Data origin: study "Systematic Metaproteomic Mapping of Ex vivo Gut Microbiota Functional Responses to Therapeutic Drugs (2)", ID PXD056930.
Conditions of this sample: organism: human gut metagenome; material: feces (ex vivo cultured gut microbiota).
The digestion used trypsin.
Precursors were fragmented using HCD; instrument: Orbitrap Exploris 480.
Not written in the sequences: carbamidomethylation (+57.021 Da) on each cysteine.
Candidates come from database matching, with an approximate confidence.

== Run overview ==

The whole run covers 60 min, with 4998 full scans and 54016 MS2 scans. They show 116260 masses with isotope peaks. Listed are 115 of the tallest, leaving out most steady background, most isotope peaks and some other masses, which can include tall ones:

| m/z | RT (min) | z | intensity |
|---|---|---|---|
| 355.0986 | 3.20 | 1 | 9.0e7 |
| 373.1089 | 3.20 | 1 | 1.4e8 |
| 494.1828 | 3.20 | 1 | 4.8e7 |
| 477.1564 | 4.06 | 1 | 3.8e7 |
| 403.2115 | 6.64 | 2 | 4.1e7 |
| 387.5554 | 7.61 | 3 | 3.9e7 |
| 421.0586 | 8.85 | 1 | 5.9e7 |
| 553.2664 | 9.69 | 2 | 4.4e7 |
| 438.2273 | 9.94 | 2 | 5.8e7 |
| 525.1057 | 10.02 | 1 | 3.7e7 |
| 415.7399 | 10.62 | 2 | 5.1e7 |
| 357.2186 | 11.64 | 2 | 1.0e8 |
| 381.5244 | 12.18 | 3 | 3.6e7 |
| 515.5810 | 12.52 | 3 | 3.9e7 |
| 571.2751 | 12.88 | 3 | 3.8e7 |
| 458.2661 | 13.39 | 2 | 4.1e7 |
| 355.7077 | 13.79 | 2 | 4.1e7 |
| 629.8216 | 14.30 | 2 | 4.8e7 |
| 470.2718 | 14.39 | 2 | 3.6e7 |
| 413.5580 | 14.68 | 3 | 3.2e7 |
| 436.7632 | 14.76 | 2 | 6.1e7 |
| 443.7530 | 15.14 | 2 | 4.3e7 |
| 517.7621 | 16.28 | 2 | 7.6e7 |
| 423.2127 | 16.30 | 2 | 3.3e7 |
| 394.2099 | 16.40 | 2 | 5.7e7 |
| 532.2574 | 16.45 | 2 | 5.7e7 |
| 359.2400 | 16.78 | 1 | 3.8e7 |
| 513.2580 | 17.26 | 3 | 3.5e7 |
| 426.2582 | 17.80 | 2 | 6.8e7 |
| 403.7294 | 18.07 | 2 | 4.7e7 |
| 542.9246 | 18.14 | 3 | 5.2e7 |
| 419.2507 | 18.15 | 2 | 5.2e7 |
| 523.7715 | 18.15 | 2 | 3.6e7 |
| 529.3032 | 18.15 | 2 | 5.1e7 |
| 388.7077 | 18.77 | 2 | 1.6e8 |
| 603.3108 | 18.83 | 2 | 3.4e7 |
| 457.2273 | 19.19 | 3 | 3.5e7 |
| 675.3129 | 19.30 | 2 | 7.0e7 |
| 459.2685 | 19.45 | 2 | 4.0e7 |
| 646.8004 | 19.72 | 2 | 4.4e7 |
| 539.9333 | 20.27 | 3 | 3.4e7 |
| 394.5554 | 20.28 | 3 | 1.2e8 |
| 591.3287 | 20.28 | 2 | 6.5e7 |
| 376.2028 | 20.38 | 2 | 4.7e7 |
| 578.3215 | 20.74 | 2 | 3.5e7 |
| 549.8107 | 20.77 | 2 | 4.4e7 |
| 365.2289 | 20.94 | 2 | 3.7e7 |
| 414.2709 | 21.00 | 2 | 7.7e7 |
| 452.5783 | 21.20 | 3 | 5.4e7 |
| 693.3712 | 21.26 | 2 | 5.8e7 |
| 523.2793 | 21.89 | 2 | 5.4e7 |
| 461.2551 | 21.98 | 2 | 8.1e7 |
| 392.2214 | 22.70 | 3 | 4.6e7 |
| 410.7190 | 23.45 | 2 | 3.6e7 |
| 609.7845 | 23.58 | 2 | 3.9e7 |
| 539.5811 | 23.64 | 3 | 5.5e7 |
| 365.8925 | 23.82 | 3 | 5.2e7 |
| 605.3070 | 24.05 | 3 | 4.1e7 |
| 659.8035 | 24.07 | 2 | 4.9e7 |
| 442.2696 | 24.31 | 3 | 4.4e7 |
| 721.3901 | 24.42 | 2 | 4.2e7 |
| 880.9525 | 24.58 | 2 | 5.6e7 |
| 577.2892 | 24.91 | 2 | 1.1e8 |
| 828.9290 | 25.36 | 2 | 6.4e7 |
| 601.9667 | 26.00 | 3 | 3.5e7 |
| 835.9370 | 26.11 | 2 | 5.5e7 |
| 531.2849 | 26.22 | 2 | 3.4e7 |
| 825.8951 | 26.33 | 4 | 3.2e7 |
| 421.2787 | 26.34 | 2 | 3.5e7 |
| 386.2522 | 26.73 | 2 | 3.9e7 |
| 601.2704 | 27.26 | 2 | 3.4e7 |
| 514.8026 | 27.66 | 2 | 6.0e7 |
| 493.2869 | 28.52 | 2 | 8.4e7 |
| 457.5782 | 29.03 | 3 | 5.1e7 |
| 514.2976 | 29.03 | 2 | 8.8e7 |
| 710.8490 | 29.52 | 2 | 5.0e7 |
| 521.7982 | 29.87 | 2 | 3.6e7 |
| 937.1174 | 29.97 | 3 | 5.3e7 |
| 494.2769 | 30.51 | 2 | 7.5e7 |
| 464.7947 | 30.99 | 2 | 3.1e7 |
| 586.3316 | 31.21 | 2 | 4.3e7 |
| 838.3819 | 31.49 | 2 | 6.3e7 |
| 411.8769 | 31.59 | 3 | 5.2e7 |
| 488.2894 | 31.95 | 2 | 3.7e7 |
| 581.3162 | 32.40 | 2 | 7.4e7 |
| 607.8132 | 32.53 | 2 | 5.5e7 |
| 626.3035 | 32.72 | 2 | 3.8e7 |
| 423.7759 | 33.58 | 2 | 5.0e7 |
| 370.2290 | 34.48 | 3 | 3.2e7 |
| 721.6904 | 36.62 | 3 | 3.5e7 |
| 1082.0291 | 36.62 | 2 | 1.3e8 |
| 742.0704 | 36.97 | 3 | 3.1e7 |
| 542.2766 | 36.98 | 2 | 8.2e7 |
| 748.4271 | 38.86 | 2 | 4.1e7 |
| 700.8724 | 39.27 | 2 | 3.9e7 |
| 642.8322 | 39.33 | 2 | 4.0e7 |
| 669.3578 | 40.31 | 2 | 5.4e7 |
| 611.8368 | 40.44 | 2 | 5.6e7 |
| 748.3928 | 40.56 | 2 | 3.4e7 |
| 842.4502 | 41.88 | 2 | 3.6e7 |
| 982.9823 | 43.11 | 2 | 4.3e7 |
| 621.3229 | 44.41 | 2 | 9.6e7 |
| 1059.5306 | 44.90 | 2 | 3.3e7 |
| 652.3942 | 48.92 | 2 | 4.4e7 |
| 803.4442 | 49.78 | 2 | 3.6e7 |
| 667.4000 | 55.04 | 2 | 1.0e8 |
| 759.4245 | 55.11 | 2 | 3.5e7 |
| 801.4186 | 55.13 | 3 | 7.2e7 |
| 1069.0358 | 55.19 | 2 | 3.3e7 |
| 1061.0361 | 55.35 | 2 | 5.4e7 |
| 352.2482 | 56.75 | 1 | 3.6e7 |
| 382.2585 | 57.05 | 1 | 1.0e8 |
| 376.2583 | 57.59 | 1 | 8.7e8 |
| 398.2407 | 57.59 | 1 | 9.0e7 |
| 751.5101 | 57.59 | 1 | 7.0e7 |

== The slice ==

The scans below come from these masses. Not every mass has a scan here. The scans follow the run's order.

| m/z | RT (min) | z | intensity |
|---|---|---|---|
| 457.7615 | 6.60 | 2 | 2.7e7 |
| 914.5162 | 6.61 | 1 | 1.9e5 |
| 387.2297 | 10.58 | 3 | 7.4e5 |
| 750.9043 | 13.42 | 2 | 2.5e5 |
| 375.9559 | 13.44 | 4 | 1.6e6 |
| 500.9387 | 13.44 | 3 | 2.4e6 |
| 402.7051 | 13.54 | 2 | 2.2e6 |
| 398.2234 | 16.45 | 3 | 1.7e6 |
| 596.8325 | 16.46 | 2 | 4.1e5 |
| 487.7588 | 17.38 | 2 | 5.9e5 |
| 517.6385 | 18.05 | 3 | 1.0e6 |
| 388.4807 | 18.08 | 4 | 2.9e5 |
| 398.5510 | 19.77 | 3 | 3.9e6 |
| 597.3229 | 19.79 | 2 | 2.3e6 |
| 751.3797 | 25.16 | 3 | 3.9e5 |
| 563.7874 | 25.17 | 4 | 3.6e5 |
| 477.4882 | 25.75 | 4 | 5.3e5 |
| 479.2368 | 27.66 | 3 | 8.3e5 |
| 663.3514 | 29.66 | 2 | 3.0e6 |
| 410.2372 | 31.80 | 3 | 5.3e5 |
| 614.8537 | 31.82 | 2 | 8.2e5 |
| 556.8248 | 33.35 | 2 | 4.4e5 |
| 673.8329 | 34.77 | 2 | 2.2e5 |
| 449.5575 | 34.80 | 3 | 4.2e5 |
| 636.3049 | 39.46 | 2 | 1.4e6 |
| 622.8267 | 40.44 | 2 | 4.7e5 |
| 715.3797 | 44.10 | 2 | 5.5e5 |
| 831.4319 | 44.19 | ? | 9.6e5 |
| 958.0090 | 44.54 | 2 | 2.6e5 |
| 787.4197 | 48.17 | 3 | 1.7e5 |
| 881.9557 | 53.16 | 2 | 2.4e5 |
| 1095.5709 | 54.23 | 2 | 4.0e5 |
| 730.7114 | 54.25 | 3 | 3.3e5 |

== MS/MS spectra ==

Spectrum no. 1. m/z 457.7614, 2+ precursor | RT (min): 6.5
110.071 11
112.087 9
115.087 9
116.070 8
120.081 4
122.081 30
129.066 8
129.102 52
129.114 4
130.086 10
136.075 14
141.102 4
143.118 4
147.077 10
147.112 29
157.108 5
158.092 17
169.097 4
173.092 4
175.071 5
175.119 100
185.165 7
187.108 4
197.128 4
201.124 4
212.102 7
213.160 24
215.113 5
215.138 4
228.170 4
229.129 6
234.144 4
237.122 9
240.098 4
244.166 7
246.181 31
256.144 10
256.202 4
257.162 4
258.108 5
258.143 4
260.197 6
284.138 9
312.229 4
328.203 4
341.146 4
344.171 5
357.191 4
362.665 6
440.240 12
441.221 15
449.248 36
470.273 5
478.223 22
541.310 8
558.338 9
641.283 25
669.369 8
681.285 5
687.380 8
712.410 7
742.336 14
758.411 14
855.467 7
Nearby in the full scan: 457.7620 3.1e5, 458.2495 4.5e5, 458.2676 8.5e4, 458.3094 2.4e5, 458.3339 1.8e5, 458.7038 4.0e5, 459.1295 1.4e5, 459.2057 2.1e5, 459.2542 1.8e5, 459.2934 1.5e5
Identified fragments: 175.12 y1; 558.34 y5; 687.38 y6; 758.41 y7; 357.19 b3; 470.27 b4; 541.31 b5; 669.37 b6; 157.11 y1-H2O; 158.09 y1-NH3; 229.13 y2-NH3; 129.11 a1; 449.25 p-NH3^2; 112.09 imm(R-NH3)
Interpretation: RAELAQAR (99%)

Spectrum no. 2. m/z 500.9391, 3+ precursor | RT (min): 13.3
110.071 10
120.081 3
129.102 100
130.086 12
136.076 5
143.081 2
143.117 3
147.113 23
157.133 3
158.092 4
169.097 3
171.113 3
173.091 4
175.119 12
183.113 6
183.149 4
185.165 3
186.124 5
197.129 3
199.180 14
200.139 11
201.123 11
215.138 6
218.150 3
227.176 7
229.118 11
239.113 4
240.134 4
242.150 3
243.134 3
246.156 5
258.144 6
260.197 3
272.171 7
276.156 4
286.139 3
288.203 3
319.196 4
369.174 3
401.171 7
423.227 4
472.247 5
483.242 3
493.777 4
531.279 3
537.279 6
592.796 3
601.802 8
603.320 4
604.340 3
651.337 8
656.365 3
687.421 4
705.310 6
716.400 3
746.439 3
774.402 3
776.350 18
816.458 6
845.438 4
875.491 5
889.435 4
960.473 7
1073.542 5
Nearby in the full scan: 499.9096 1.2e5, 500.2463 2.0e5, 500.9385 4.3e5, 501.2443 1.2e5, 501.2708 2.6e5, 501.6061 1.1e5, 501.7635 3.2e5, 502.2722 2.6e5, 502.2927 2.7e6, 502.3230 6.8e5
Identified fragments: 147.11 y1; 218.15 y2; 319.20 y3; 531.28 y5; 774.40 y7; 845.44 y8; 423.23 y8^2; 960.47 y9; 537.28 y10^2; 601.80 y11^2; 651.34 y12^2; 200.14 b2; 656.37 b6; 129.10 y1-H2O; 130.09 y1-NH3; 201.12 y2-NH3; 592.80 y11-H2O^2; 183.11 b2-NH3
Interpretation: AKVELDASRPDTAK (99%)

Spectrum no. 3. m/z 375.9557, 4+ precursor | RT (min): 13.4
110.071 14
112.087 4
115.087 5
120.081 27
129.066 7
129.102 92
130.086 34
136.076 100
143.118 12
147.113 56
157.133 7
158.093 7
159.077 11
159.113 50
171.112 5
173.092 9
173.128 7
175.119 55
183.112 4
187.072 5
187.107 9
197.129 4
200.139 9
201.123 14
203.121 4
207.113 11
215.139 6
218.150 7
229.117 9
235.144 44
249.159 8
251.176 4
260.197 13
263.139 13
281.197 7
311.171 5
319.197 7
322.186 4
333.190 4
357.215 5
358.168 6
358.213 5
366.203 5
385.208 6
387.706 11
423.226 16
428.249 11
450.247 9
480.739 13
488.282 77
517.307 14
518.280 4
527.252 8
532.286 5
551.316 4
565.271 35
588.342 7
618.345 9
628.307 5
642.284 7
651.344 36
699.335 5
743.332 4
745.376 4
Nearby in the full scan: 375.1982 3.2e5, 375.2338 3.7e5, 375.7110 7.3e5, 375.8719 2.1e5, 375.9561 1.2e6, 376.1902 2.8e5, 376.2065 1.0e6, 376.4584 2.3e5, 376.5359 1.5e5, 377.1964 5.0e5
The same neutral mass as scan 2, at another charge and at about the same time. The peaks in common include scan 2's b2, y1, y2, y3, y8^2 and y12^2.
Identified fragments: 147.11 y1; 218.15 y2; 319.20 y3; 387.71 y7^2; 423.23 y8^2; 480.74 y9^2; 651.34 y12^2; 200.14 b2; 428.25 b4; 129.10 y1-H2O; 130.09 y1-NH3; 201.12 y2-NH3; 183.11 b2-NH3; 281.20 b3-H2O; 357.22 int KVE; 112.09 imm(R-NH3)
Interpretation: AKVELDASRPDTAK (99%)

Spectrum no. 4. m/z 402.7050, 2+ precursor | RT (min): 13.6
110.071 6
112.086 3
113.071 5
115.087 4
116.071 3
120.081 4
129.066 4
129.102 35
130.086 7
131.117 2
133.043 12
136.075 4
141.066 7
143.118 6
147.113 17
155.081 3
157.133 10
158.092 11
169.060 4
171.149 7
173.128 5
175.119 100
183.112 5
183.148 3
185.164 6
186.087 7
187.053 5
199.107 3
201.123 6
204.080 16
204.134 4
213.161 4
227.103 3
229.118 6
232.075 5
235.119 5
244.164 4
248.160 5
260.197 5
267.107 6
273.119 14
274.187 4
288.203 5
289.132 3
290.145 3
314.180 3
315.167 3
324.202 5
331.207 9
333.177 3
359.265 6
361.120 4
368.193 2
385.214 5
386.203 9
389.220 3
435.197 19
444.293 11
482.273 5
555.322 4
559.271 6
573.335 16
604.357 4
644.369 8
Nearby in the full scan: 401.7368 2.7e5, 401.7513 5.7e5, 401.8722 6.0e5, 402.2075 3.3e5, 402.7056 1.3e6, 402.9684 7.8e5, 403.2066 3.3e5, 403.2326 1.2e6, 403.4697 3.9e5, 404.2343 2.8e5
Identified fragments: 175.12 y1; 274.19 y2; 331.21 y3; 444.29 y4; 573.34 y5; 644.37 y6; 232.08 b2; 361.12 b3; 158.09 y1-NH3; 314.18 y3-NH3; 555.32 y5-H2O; 133.04 a1; 204.08 a2; 112.09 imm(R-NH3)
Interpretation: CAELGVR (90%)

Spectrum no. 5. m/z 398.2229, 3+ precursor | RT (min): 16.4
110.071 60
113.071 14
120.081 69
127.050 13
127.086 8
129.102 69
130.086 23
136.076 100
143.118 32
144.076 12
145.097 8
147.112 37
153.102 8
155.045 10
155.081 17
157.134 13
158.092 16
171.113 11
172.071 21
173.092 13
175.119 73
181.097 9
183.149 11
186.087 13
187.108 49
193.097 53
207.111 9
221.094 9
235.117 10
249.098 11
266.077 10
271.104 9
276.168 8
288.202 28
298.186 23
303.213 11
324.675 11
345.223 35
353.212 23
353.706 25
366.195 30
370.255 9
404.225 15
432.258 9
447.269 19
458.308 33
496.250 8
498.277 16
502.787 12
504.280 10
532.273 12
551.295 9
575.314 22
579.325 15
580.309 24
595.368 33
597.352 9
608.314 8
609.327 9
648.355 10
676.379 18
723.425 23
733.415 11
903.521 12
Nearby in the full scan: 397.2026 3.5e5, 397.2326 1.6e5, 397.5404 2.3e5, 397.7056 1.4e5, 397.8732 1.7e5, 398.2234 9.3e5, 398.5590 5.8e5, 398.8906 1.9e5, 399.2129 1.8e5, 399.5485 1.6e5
Identified fragments: 175.12 y1; 345.22 y3; 458.31 y4; 595.37 y5; 298.19 y5^2; 723.43 y6; 447.27 y8^2; 172.07 b2; 158.09 y1-NH3; 353.71 y6-NH3^2; 502.79 y9-NH3^2; 155.05 b2-NH3; 144.08 a2; 110.07 imm(H)
Interpretation: NGQGIQHIAVR (99%)

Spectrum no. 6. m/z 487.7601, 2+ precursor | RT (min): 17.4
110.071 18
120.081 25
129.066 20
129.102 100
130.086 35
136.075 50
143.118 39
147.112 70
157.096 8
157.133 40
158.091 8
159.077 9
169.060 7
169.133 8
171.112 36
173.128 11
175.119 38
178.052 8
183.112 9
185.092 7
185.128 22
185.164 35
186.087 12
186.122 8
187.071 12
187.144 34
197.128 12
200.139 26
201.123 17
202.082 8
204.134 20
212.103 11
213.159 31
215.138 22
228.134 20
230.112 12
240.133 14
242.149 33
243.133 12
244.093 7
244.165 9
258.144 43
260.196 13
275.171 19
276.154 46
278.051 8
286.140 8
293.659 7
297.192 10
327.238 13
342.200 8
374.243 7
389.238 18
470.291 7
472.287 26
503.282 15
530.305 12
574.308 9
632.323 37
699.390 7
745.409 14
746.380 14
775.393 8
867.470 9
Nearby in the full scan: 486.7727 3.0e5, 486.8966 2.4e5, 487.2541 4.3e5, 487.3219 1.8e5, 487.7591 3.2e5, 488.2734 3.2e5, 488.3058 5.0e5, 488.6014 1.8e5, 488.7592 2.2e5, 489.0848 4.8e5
Identified fragments: 147.11 y1; 204.13 y2; 275.17 y3; 374.24 y4; 503.28 y5; 632.32 y6; 745.41 y7; 129.07 b2; 230.11 b3; 129.10 y1-H2O; 130.09 y1-NH3; 186.12 y2-H2O; 258.14 y3-NH3; 212.10 b3-H2O; 228.13 int VAG
Interpretation: GATIEEVAGK (99%)

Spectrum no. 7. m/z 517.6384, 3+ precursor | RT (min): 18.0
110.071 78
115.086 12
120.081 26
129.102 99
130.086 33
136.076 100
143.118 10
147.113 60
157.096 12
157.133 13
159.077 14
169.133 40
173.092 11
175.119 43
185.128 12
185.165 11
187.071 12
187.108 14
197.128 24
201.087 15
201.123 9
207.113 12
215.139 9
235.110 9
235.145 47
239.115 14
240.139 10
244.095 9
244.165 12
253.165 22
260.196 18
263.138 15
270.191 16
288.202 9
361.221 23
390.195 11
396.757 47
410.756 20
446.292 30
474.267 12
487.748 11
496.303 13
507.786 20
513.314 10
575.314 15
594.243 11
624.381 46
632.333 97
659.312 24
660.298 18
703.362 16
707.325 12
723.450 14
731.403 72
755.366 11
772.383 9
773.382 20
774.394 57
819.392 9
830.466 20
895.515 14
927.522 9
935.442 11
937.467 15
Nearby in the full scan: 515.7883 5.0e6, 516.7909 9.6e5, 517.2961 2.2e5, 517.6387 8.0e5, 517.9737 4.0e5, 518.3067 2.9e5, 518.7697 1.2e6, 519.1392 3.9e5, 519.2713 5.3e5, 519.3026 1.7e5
Identified fragments: 175.12 y1; 474.27 y4; 575.31 y5; 632.33 y6; 731.40 y7; 830.47 y8; 927.52 y9; 270.19 b2; 624.38 b5; 361.22 b6^2; 410.76 b7^2; 253.17 b2-NH3
Interpretation: LRPEKPVVGTGIER (99%)

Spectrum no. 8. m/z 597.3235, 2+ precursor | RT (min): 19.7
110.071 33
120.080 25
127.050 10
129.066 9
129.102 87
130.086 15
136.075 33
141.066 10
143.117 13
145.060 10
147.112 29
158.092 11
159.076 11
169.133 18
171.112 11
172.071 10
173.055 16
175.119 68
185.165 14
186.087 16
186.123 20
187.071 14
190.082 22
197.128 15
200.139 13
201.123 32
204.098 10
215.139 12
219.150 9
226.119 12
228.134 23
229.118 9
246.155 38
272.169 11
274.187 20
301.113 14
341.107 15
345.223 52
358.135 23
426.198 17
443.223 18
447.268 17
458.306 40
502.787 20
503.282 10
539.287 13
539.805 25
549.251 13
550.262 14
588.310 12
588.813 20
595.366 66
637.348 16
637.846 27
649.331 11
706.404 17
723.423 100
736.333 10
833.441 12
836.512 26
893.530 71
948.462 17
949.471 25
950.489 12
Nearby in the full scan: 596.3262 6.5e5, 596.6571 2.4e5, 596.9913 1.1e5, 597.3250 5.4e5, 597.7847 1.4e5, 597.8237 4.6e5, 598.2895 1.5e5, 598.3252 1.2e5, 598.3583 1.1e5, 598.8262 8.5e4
Against scan 5, this peptide measures about 0.99 Da heavier. Shared peaks include scan 5's y1, y3, y4, y5, y6 and y8^2. Shifted by that mass: that scan's b2 to 173.06.
Identified fragments: 175.12 y1; 274.19 y2; 345.22 y3; 458.31 y4; 595.37 y5; 723.42 y6; 836.51 y7; 893.53 y8; 447.27 y8^2; 539.81 y10^2; 173.06 b2; 301.11 b3; 358.14 b4; 736.33 b7; 158.09 y1-NH3; 706.40 y6-NH3; 502.79 y9-NH3^2; 341.11 b4-NH3; 145.06 a2; 588.31 p-H2O^2; 588.81 p-NH3^2; 143.12 int GI-CO; 171.11 int GI; 186.09 int GQ; 110.07 imm(H)
Interpretation: N[+0.9840]GQGIQHIAVR (99%)

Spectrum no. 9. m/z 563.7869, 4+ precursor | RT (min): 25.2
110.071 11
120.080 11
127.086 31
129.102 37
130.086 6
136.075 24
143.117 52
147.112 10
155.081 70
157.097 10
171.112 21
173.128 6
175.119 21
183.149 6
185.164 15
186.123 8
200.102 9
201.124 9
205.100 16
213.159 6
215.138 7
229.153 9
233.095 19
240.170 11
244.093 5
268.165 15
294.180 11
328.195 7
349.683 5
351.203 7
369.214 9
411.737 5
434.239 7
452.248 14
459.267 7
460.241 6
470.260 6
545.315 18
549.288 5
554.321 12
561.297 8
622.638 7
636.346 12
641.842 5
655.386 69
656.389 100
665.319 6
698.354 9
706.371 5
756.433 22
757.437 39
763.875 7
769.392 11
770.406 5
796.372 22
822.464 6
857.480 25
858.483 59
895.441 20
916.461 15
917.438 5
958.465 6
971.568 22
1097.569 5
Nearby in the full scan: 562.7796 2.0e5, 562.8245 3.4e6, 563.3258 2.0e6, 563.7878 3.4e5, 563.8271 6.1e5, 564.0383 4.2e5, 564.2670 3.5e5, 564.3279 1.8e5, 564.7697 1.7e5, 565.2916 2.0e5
Identified fragments: 175.12 y1; 561.30 y5; 698.35 y6; 349.68 y6^2; 769.39 y7; 1097.57 y10; 549.29 y10^2; 641.84 y12^2; 706.37 y13^2; 763.88 y14^2; 171.11 b2; 143.12 a2; 110.07 imm(H)
Interpretation: GLAQQDLDEGKSQIAHGETVR (90%)

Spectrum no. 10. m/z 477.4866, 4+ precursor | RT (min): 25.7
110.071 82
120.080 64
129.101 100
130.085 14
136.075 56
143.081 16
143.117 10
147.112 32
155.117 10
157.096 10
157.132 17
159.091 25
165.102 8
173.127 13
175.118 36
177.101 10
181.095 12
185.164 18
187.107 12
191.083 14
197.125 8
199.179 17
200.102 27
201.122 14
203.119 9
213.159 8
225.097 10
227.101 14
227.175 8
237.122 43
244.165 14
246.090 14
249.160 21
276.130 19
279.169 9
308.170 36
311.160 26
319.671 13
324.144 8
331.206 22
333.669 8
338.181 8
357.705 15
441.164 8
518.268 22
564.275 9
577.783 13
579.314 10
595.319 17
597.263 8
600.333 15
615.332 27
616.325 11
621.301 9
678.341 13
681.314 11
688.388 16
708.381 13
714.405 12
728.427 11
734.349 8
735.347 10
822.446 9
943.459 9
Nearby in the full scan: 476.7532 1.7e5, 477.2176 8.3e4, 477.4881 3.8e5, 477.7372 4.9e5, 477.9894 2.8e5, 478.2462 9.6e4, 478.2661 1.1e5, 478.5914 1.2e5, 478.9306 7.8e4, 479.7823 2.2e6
Identified fragments: 175.12 y1; 331.21 y3; 615.33 y5; 308.17 y5^2; 714.41 y6; 357.71 y6^2; 943.46 y8; 577.78 y10^2; 621.30 y11^2; 333.67 b5^2; 597.26 b10^2; 681.31 y12-NH3^2; 227.10 b2-NH3; 735.35 b6-H2O; 110.07 imm(H); 120.08 imm(F); 159.09 imm(W)
Interpretation: KDVWHSPNNDVHFGVR (90%)

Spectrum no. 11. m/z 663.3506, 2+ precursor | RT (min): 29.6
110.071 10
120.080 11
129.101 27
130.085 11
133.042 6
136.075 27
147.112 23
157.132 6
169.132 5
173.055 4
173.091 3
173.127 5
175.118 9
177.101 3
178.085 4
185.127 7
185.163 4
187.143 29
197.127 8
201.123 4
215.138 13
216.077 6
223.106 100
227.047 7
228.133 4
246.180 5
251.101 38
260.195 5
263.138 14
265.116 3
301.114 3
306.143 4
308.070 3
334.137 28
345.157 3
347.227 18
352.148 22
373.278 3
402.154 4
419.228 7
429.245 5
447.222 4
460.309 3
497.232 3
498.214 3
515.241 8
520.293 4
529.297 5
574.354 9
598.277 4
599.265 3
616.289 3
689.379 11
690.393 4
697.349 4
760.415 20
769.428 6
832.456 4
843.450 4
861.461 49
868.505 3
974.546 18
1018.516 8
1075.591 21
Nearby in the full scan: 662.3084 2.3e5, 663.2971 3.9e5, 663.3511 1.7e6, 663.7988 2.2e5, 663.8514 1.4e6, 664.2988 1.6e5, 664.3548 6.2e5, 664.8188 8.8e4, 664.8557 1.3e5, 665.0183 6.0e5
Identified fragments: 147.11 y1; 246.18 y2; 347.23 y3; 460.31 y4; 574.35 y5; 689.38 y6; 760.42 y7; 861.46 y8; 974.55 y9; 1075.59 y10; 251.10 b2; 352.15 b3; 129.10 y1-H2O; 130.09 y1-NH3; 843.45 y8-H2O; 529.30 y10-H2O^2; 334.14 b3-H2O; 447.22 b4-H2O; 223.11 a2; 173.09 int TA; 173.13 int TV-CO; 187.14 int TL-CO; 197.13 int TL-H2O; 201.12 int TV; 215.14 int TL; 228.13 int NI; 265.12 int YT; 301.11 int ADN; 136.08 imm(Y)
Interpretation: SYTLTADNITVK (99%)

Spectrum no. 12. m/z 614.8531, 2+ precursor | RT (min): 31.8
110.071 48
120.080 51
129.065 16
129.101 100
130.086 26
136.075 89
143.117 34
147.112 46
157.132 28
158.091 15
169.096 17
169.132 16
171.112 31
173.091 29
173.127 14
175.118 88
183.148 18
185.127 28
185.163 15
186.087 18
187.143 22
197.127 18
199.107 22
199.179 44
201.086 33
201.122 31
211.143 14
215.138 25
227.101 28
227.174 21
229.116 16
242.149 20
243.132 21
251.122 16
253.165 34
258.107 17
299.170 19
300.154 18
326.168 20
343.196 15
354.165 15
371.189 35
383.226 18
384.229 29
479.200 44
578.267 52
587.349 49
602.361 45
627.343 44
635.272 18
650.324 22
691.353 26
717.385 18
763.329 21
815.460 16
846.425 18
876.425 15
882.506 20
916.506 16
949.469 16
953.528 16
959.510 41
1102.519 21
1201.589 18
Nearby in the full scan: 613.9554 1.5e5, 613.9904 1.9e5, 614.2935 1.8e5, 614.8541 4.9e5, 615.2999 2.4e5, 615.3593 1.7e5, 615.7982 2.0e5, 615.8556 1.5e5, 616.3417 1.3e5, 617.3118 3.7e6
Identified fragments: 175.12 y1; 602.36 y6; 717.39 y7; 846.43 y8; 959.51 y9; 627.34 b5; 882.51 b8; 953.53 b9; 158.09 y1-NH3; 253.17 b2-NH3
Interpretation: LRLEDALAATR (99%)

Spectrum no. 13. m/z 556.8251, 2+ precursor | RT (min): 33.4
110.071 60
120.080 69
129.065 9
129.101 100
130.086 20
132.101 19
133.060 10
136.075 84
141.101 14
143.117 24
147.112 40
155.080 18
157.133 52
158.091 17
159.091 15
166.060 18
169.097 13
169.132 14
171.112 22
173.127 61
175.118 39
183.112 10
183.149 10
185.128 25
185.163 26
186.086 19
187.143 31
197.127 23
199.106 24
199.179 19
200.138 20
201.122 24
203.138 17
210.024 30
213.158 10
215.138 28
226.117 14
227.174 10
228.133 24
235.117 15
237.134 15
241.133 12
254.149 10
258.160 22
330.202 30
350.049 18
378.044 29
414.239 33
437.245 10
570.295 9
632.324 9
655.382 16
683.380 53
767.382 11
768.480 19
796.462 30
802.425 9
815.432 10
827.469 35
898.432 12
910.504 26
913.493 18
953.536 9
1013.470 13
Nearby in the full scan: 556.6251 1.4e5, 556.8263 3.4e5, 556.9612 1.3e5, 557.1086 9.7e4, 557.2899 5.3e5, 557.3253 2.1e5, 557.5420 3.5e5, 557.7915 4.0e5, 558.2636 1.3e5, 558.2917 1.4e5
Identified fragments: 132.10 y1; 203.14 y2; 570.30 b5; 683.38 b6; 796.46 b7; 910.50 b8; 185.13 y2-H2O; 655.38 a6
Interpretation: NTRPTIINAL (80%); alternatively another sequence or form (20%)

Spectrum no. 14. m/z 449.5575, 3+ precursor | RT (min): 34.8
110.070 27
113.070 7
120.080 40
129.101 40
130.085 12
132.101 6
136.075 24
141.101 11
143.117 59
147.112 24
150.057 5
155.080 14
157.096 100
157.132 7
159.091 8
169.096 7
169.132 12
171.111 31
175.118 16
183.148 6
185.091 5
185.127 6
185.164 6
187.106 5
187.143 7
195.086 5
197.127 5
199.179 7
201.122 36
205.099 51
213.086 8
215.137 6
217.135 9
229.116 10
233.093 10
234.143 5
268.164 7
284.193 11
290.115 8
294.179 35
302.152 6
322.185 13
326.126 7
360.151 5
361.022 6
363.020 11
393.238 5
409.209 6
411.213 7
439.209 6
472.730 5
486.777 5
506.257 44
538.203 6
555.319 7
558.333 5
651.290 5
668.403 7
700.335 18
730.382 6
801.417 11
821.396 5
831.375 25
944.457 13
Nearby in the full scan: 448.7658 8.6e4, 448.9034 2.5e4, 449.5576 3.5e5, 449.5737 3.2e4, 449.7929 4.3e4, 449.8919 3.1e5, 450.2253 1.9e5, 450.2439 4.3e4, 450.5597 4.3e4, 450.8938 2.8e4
Identified fragments: 147.11 y1; 294.18 y2; 506.26 y4; 700.34 y6; 831.38 y7; 944.46 y8; 472.73 y8^2; 233.09 b2; 290.12 b3; 129.10 y1-H2O; 130.09 y1-NH3; 205.10 a2; 284.19 int GIL; 302.15 int MGI; 326.13 int MGH; 360.15 int PDF; 439.21 int LMGH; 110.07 imm(H); 120.08 imm(F)
Interpretation: TMGILMGHPDFK (99%)

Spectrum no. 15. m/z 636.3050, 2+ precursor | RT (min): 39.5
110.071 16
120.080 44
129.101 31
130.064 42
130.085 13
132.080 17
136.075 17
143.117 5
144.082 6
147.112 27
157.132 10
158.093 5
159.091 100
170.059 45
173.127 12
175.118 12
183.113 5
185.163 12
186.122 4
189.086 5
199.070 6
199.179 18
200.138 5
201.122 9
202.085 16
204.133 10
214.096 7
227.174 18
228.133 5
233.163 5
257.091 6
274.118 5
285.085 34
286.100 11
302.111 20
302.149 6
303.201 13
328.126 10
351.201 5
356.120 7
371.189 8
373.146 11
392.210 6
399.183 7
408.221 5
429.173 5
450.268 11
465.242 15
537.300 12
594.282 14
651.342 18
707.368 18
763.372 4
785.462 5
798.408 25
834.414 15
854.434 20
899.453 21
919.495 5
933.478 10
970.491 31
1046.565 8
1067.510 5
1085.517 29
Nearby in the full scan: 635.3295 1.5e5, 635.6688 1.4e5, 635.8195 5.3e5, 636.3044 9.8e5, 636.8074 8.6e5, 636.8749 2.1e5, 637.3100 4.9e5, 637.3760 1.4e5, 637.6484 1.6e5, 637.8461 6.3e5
Identified fragments: 147.11 y1; 303.20 y3; 450.27 y4; 537.30 y5; 651.34 y6; 798.41 y7; 899.45 y8; 970.49 y9; 1085.52 y10; 302.11 b2; 373.15 b3; 129.10 y1-H2O; 130.09 y1-NH3; 1067.51 y10-H2O; 274.12 a2; 120.08 imm(F); 159.09 imm(W)
Interpretation: WDATFNSFGVK (98%)
Probably co-isolated: ILIVDDVISTGK, 2+, precursor 636.87. Ions: 204.13 y2; 227.17 b2; 392.21 y4; 834.41 y8; 933.48 y9; 1046.57 y10

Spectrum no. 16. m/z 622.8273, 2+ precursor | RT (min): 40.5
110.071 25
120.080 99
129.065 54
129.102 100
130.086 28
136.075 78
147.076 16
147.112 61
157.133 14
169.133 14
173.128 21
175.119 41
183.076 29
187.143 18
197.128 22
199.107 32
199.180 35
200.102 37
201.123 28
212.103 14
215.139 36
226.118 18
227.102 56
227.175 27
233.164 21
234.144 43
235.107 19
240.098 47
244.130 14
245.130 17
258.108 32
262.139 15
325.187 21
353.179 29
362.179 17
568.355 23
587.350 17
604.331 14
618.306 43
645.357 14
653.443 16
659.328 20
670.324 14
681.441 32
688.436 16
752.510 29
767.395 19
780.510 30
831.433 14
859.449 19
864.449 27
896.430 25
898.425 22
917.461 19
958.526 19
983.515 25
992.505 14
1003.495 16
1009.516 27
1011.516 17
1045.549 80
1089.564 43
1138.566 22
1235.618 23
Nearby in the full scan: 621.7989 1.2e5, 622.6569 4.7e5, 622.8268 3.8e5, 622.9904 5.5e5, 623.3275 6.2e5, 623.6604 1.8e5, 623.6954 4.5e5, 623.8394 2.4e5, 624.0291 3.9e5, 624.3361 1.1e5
Identified fragments: 147.11 y1; 234.14 y2; 859.45 y7; 958.53 y8; 1045.55 y9; 200.10 b2; 898.43 b8; 1011.52 b9; 129.10 y1-H2O; 130.09 y1-NH3; 183.08 b2-NH3; 983.52 a9; 136.08 imm(Y)
Interpretation: AQSVVDYLISK with a sodium ion in place of a proton (+21.982 Da) (unlocalised) (90%)

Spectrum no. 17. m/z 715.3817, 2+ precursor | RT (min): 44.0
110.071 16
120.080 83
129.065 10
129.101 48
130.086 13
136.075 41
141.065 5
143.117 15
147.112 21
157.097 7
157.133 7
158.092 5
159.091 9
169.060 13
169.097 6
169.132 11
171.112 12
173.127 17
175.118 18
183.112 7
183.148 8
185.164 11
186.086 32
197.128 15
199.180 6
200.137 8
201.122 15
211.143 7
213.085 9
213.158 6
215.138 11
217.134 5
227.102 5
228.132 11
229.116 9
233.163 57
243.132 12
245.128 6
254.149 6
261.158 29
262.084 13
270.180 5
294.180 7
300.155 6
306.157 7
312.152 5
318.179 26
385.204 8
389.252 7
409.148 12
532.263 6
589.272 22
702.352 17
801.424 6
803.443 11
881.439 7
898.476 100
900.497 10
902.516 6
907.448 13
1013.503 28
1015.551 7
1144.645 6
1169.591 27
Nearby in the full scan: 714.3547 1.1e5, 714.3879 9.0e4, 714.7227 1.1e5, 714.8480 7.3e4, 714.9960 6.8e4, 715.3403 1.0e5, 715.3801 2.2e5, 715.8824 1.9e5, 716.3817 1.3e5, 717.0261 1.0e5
Identified fragments: 175.12 y1; 306.16 y2; 589.27 y5; 702.35 y6; 801.42 y7; 898.48 y8; 1013.50 y9; 1169.59 y11; 261.16 b2; 318.18 b3; 158.09 y1-NH3; 233.16 a2; 129.10 int GV-CO; 143.12 int LG-CO; 157.10 int GV; 169.13 int PV-CO; 171.11 int LG; 185.16 int VL-CO; 197.13 int PV; 213.09 int DP; 213.16 int VL; 227.10 int PE; 270.18 int LGV; 312.15 int VDP; 385.20 int LGVD; 120.08 imm(F)
Interpretation: FLGVDPVLGPEMR (99%)

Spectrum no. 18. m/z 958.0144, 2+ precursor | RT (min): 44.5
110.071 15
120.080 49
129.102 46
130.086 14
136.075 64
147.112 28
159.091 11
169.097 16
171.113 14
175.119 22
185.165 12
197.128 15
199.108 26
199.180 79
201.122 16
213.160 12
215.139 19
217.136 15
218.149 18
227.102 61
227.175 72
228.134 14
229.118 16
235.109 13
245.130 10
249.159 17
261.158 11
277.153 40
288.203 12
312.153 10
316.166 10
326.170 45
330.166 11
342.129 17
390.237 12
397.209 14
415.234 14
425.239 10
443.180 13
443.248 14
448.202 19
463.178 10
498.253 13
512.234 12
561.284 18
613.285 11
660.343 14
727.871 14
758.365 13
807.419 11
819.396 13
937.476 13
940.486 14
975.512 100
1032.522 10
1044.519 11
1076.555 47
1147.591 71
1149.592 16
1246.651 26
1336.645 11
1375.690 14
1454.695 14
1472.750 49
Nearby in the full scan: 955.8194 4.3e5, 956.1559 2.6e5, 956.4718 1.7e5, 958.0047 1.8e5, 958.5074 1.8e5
Identified fragments: 147.11 y1; 218.15 y2; 448.20 y4; 561.28 y5; 807.42 y7; 975.51 y9; 1076.56 y10; 1147.59 y11; 1246.65 y12; 1375.69 y13; 1472.75 y14; 227.18 b2; 443.25 b4; 940.49 b9; 129.10 y1-H2O; 130.09 y1-NH3; 201.12 y2-NH3; 727.87 y14-H2O^2; 425.24 b4-H2O; 199.18 a2; 169.10 int PA; 171.11 int VA; 185.17 int VI-CO; 197.13 int LT-H2O; 199.11 int TP; 213.16 int VI; 215.14 int LT; 227.10 int PE; 229.12 int EV; 312.15 int LTD-H2O; 316.17 int PAF; 326.17 int PEV; 330.17 int LTD; 342.13 int DPE; 415.23 int PAFV; 498.25 int PEVAT; 120.08 imm(F)
Interpretation: LLTDPEVATPAFVIDDAK (90%)

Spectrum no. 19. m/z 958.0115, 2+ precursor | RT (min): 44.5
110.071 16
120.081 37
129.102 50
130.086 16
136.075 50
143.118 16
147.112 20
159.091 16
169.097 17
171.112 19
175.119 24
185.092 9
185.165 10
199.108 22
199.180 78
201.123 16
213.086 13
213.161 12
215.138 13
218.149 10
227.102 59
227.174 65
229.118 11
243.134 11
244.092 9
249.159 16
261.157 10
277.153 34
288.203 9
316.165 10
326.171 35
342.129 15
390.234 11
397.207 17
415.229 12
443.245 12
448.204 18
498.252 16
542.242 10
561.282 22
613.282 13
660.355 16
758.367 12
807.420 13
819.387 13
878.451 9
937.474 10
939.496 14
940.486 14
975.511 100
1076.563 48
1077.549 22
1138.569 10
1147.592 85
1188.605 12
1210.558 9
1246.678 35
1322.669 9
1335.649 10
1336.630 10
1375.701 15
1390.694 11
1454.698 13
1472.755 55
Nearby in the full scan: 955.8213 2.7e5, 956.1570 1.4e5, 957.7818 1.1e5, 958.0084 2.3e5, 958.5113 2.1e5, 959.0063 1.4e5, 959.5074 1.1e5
Same precursor as scan 18 and at about the same time. Recurring here: that scan's y5, y7, y9, y10, y11, y12, y13 and y14.
Identified fragments: 147.11 y1; 218.15 y2; 448.20 y4; 561.28 y5; 660.36 y6; 807.42 y7; 878.45 y8; 975.51 y9; 1076.56 y10; 1147.59 y11; 1246.68 y12; 1375.70 y13; 1472.76 y14; 227.17 b2; 443.25 b4; 940.49 b9; 129.10 y1-H2O; 130.09 y1-NH3; 201.12 y2-NH3; 199.18 a2; 143.12 int VA-CO; 169.10 int PA; 171.11 int VA; 185.09 int DP-CO; 185.17 int VI-CO; 199.11 int TP; 213.09 int DP; 213.16 int VI; 215.14 int LT; 227.10 int PE; 229.12 int EV; 316.17 int PAF; 326.17 int PEV; 342.13 int DPE; 397.21 int PEVA; 415.23 int PAFV; 498.25 int PEVAT; 120.08 imm(F)
Interpretation: LLTDPEVATPAFVIDDAK (99%)

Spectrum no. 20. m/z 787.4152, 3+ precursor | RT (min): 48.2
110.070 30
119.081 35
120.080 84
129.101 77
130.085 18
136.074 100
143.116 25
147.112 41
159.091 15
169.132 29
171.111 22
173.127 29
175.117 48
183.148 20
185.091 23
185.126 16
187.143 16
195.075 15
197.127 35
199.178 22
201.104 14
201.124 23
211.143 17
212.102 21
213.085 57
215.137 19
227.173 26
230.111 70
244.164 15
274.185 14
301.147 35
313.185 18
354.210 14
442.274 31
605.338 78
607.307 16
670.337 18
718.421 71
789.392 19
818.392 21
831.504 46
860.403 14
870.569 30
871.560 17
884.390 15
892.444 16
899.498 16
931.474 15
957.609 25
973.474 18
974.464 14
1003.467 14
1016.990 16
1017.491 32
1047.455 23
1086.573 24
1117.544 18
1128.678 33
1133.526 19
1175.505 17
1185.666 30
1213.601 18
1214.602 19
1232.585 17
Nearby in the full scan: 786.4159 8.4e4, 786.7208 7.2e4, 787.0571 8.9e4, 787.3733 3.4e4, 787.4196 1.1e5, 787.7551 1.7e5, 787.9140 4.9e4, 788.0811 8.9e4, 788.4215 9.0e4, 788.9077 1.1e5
Identified fragments: 175.12 y1; 274.19 y2; 442.27 y4; 605.34 y5; 718.42 y6; 831.50 y7; 1128.68 y10; 899.50 y16^2; 230.11 b2; 301.15 b3; 1117.54 b10; 1232.59 b11; 354.21 y3-NH3; 212.10 b2-H2O; 213.09 b2-NH3; 169.13 int PV-CO; 173.13 int SL-CO; 185.09 int PS; 197.13 int PV; 199.18 int LI-CO; 201.12 int SL; 227.17 int LI; 313.19 int PSK; 670.34 int PSKLED; 120.08 imm(F); 136.07 imm(Y)
Interpretation: TQAFDPSKLEDPSLIIYAPVR (90%)

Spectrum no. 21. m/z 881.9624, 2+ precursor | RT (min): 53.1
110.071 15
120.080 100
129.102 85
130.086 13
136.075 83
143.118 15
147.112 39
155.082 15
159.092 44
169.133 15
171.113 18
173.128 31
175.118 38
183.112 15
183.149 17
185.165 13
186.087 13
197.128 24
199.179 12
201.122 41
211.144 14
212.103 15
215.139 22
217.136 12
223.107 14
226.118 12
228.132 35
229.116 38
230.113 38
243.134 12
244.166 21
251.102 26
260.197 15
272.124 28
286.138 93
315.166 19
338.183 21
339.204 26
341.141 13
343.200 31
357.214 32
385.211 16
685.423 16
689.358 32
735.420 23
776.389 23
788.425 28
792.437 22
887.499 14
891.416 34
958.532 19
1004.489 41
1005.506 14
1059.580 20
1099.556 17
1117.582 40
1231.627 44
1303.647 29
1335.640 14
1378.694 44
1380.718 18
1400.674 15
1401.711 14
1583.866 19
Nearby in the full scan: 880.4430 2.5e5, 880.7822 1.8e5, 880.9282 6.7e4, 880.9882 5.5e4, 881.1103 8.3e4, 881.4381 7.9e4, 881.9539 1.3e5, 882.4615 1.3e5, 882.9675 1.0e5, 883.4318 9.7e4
Identified fragments: 147.11 y1; 260.20 y2; 689.36 y5; 788.43 y6; 887.50 y7; 958.53 y8; 1059.58 y9; 1231.63 y11; 1378.69 y12; 229.12 b2; 286.14 b3; 385.21 b4; 129.10 y1-H2O; 130.09 y1-NH3; 201.12 a2; 357.21 a4; 272.12 int DGV; 120.08 imm(F); 159.09 imm(W)
Interpretation: IDGVFGDTAVVNEWLK (90%)

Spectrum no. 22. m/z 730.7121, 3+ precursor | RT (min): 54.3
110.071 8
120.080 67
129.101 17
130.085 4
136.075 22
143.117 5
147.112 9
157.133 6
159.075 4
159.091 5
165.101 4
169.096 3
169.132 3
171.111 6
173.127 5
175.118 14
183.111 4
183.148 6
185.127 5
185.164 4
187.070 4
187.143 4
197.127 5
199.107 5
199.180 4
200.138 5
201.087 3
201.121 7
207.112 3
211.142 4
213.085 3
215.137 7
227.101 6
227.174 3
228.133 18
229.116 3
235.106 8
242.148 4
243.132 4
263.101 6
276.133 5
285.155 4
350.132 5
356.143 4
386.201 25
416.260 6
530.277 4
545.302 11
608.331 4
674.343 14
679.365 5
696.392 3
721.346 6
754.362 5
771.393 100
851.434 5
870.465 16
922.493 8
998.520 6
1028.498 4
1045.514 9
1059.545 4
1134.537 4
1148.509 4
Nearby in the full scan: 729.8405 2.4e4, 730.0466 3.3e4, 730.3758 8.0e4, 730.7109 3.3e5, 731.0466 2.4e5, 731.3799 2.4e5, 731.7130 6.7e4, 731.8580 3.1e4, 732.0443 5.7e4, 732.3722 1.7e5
Identified fragments: 175.12 y1; 416.26 y3; 545.30 y4; 674.34 y5; 771.39 y6; 386.20 y6^2; 870.47 y7; 998.52 y8; 228.13 b2; 696.39 b7; 1045.51 b10; 754.36 y6-NH3; 608.33 b6-NH3; 679.37 b7-NH3; 1028.50 b10-NH3; 200.14 a2; 143.12 int IG-CO; 157.13 int LA-CO; 159.08 int AS; 169.13 int VP-CO; 171.11 int IG; 185.13 int LA; 197.13 int VP; 199.11 int PE-CO; 207.11 int SF-CO; 215.14 int EI-CO; 227.10 int PE; 235.11 int SF; 242.15 int IQ; 243.13 int EI; 263.10 int FD; 276.13 int FQ; 285.16 int NIG; 350.13 int SFD; 356.14 int PEE; 120.08 imm(F)
Interpretation: LNIGNLASFDFQVPEEIQR (99%)

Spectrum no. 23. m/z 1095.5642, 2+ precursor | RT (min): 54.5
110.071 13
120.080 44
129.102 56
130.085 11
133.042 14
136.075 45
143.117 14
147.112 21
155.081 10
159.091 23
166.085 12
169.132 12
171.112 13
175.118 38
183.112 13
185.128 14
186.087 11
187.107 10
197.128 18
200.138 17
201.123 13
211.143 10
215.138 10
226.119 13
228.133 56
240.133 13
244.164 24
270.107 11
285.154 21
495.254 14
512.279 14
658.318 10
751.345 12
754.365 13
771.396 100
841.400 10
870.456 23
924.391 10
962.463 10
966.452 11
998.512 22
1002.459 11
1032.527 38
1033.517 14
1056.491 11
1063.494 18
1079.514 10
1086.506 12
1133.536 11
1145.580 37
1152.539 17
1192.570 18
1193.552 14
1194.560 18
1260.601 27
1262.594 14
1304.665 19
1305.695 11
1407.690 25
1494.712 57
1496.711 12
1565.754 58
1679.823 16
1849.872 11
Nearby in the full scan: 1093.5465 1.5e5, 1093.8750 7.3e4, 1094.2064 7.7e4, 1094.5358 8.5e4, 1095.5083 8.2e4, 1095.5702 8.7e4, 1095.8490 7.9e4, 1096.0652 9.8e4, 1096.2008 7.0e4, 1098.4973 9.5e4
Same neutral mass as scan 22, at another charge and at about the same time. The peaks in common include that scan's b2, y1, y6, y7 and y8.
Identified fragments: 175.12 y1; 771.40 y6; 870.46 y7; 998.51 y8; 1145.58 y9; 1260.60 y10; 1407.69 y11; 1494.71 y12; 1565.75 y13; 1849.87 y16; 228.13 b2; 512.28 b5; 1192.57 b11; 754.37 y6-NH3; 495.25 b5-NH3; 200.14 a2; 143.12 int IG-CO; 169.13 int VP-CO; 171.11 int IG; 185.13 int LA; 197.13 int VP; 285.15 int NIG; 120.08 imm(F)
Interpretation: LNIGNLASFDFQVPEEIQR (99%)

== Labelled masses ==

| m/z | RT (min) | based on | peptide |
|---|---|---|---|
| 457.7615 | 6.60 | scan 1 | RAELAQAR |
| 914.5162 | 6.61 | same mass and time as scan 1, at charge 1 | RAELAQAR |
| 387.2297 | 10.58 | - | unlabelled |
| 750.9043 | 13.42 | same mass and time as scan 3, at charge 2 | AKVELDASRPDTAK |
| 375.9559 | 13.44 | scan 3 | AKVELDASRPDTAK |
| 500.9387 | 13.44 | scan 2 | AKVELDASRPDTAK |
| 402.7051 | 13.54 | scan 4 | CAELGVR |
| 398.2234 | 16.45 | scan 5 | NGQGIQHIAVR |
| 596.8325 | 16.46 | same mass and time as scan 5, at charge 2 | NGQGIQHIAVR |
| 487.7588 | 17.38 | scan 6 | GATIEEVAGK |
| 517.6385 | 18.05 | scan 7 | LRPEKPVVGTGIER |
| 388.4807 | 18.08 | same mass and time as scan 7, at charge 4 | LRPEKPVVGTGIER |
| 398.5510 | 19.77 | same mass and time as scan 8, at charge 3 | N[+0.9840]GQGIQHIAVR |
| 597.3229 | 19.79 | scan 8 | N[+0.9840]GQGIQHIAVR |
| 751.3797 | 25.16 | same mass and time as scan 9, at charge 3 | GLAQQDLDEGKSQIAHGETVR |
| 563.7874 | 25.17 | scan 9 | GLAQQDLDEGKSQIAHGETVR |
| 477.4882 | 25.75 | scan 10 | KDVWHSPNNDVHFGVR |
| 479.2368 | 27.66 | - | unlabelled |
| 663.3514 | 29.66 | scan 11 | SYTLTADNITVK |
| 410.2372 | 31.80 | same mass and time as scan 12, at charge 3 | LRLEDALAATR |
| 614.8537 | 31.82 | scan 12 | LRLEDALAATR |
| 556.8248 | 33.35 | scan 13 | NTRPTIINAL (uncertain) |
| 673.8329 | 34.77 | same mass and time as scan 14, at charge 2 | TMGILMGHPDFK |
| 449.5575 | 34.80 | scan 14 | TMGILMGHPDFK |
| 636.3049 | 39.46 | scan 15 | WDATFNSFGVK |
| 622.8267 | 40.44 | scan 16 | AQSVVDYLISK plus a sodium ion in place of a proton (+21.982 Da), site not determined |
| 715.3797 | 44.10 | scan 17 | FLGVDPVLGPEMR |
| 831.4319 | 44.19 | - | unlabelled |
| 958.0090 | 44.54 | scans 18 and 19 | LLTDPEVATPAFVIDDAK |
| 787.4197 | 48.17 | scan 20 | TQAFDPSKLEDPSLIIYAPVR |
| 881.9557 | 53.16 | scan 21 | IDGVFGDTAVVNEWLK |
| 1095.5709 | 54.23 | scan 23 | LNIGNLASFDFQVPEEIQR |
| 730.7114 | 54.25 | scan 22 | LNIGNLASFDFQVPEEIQR |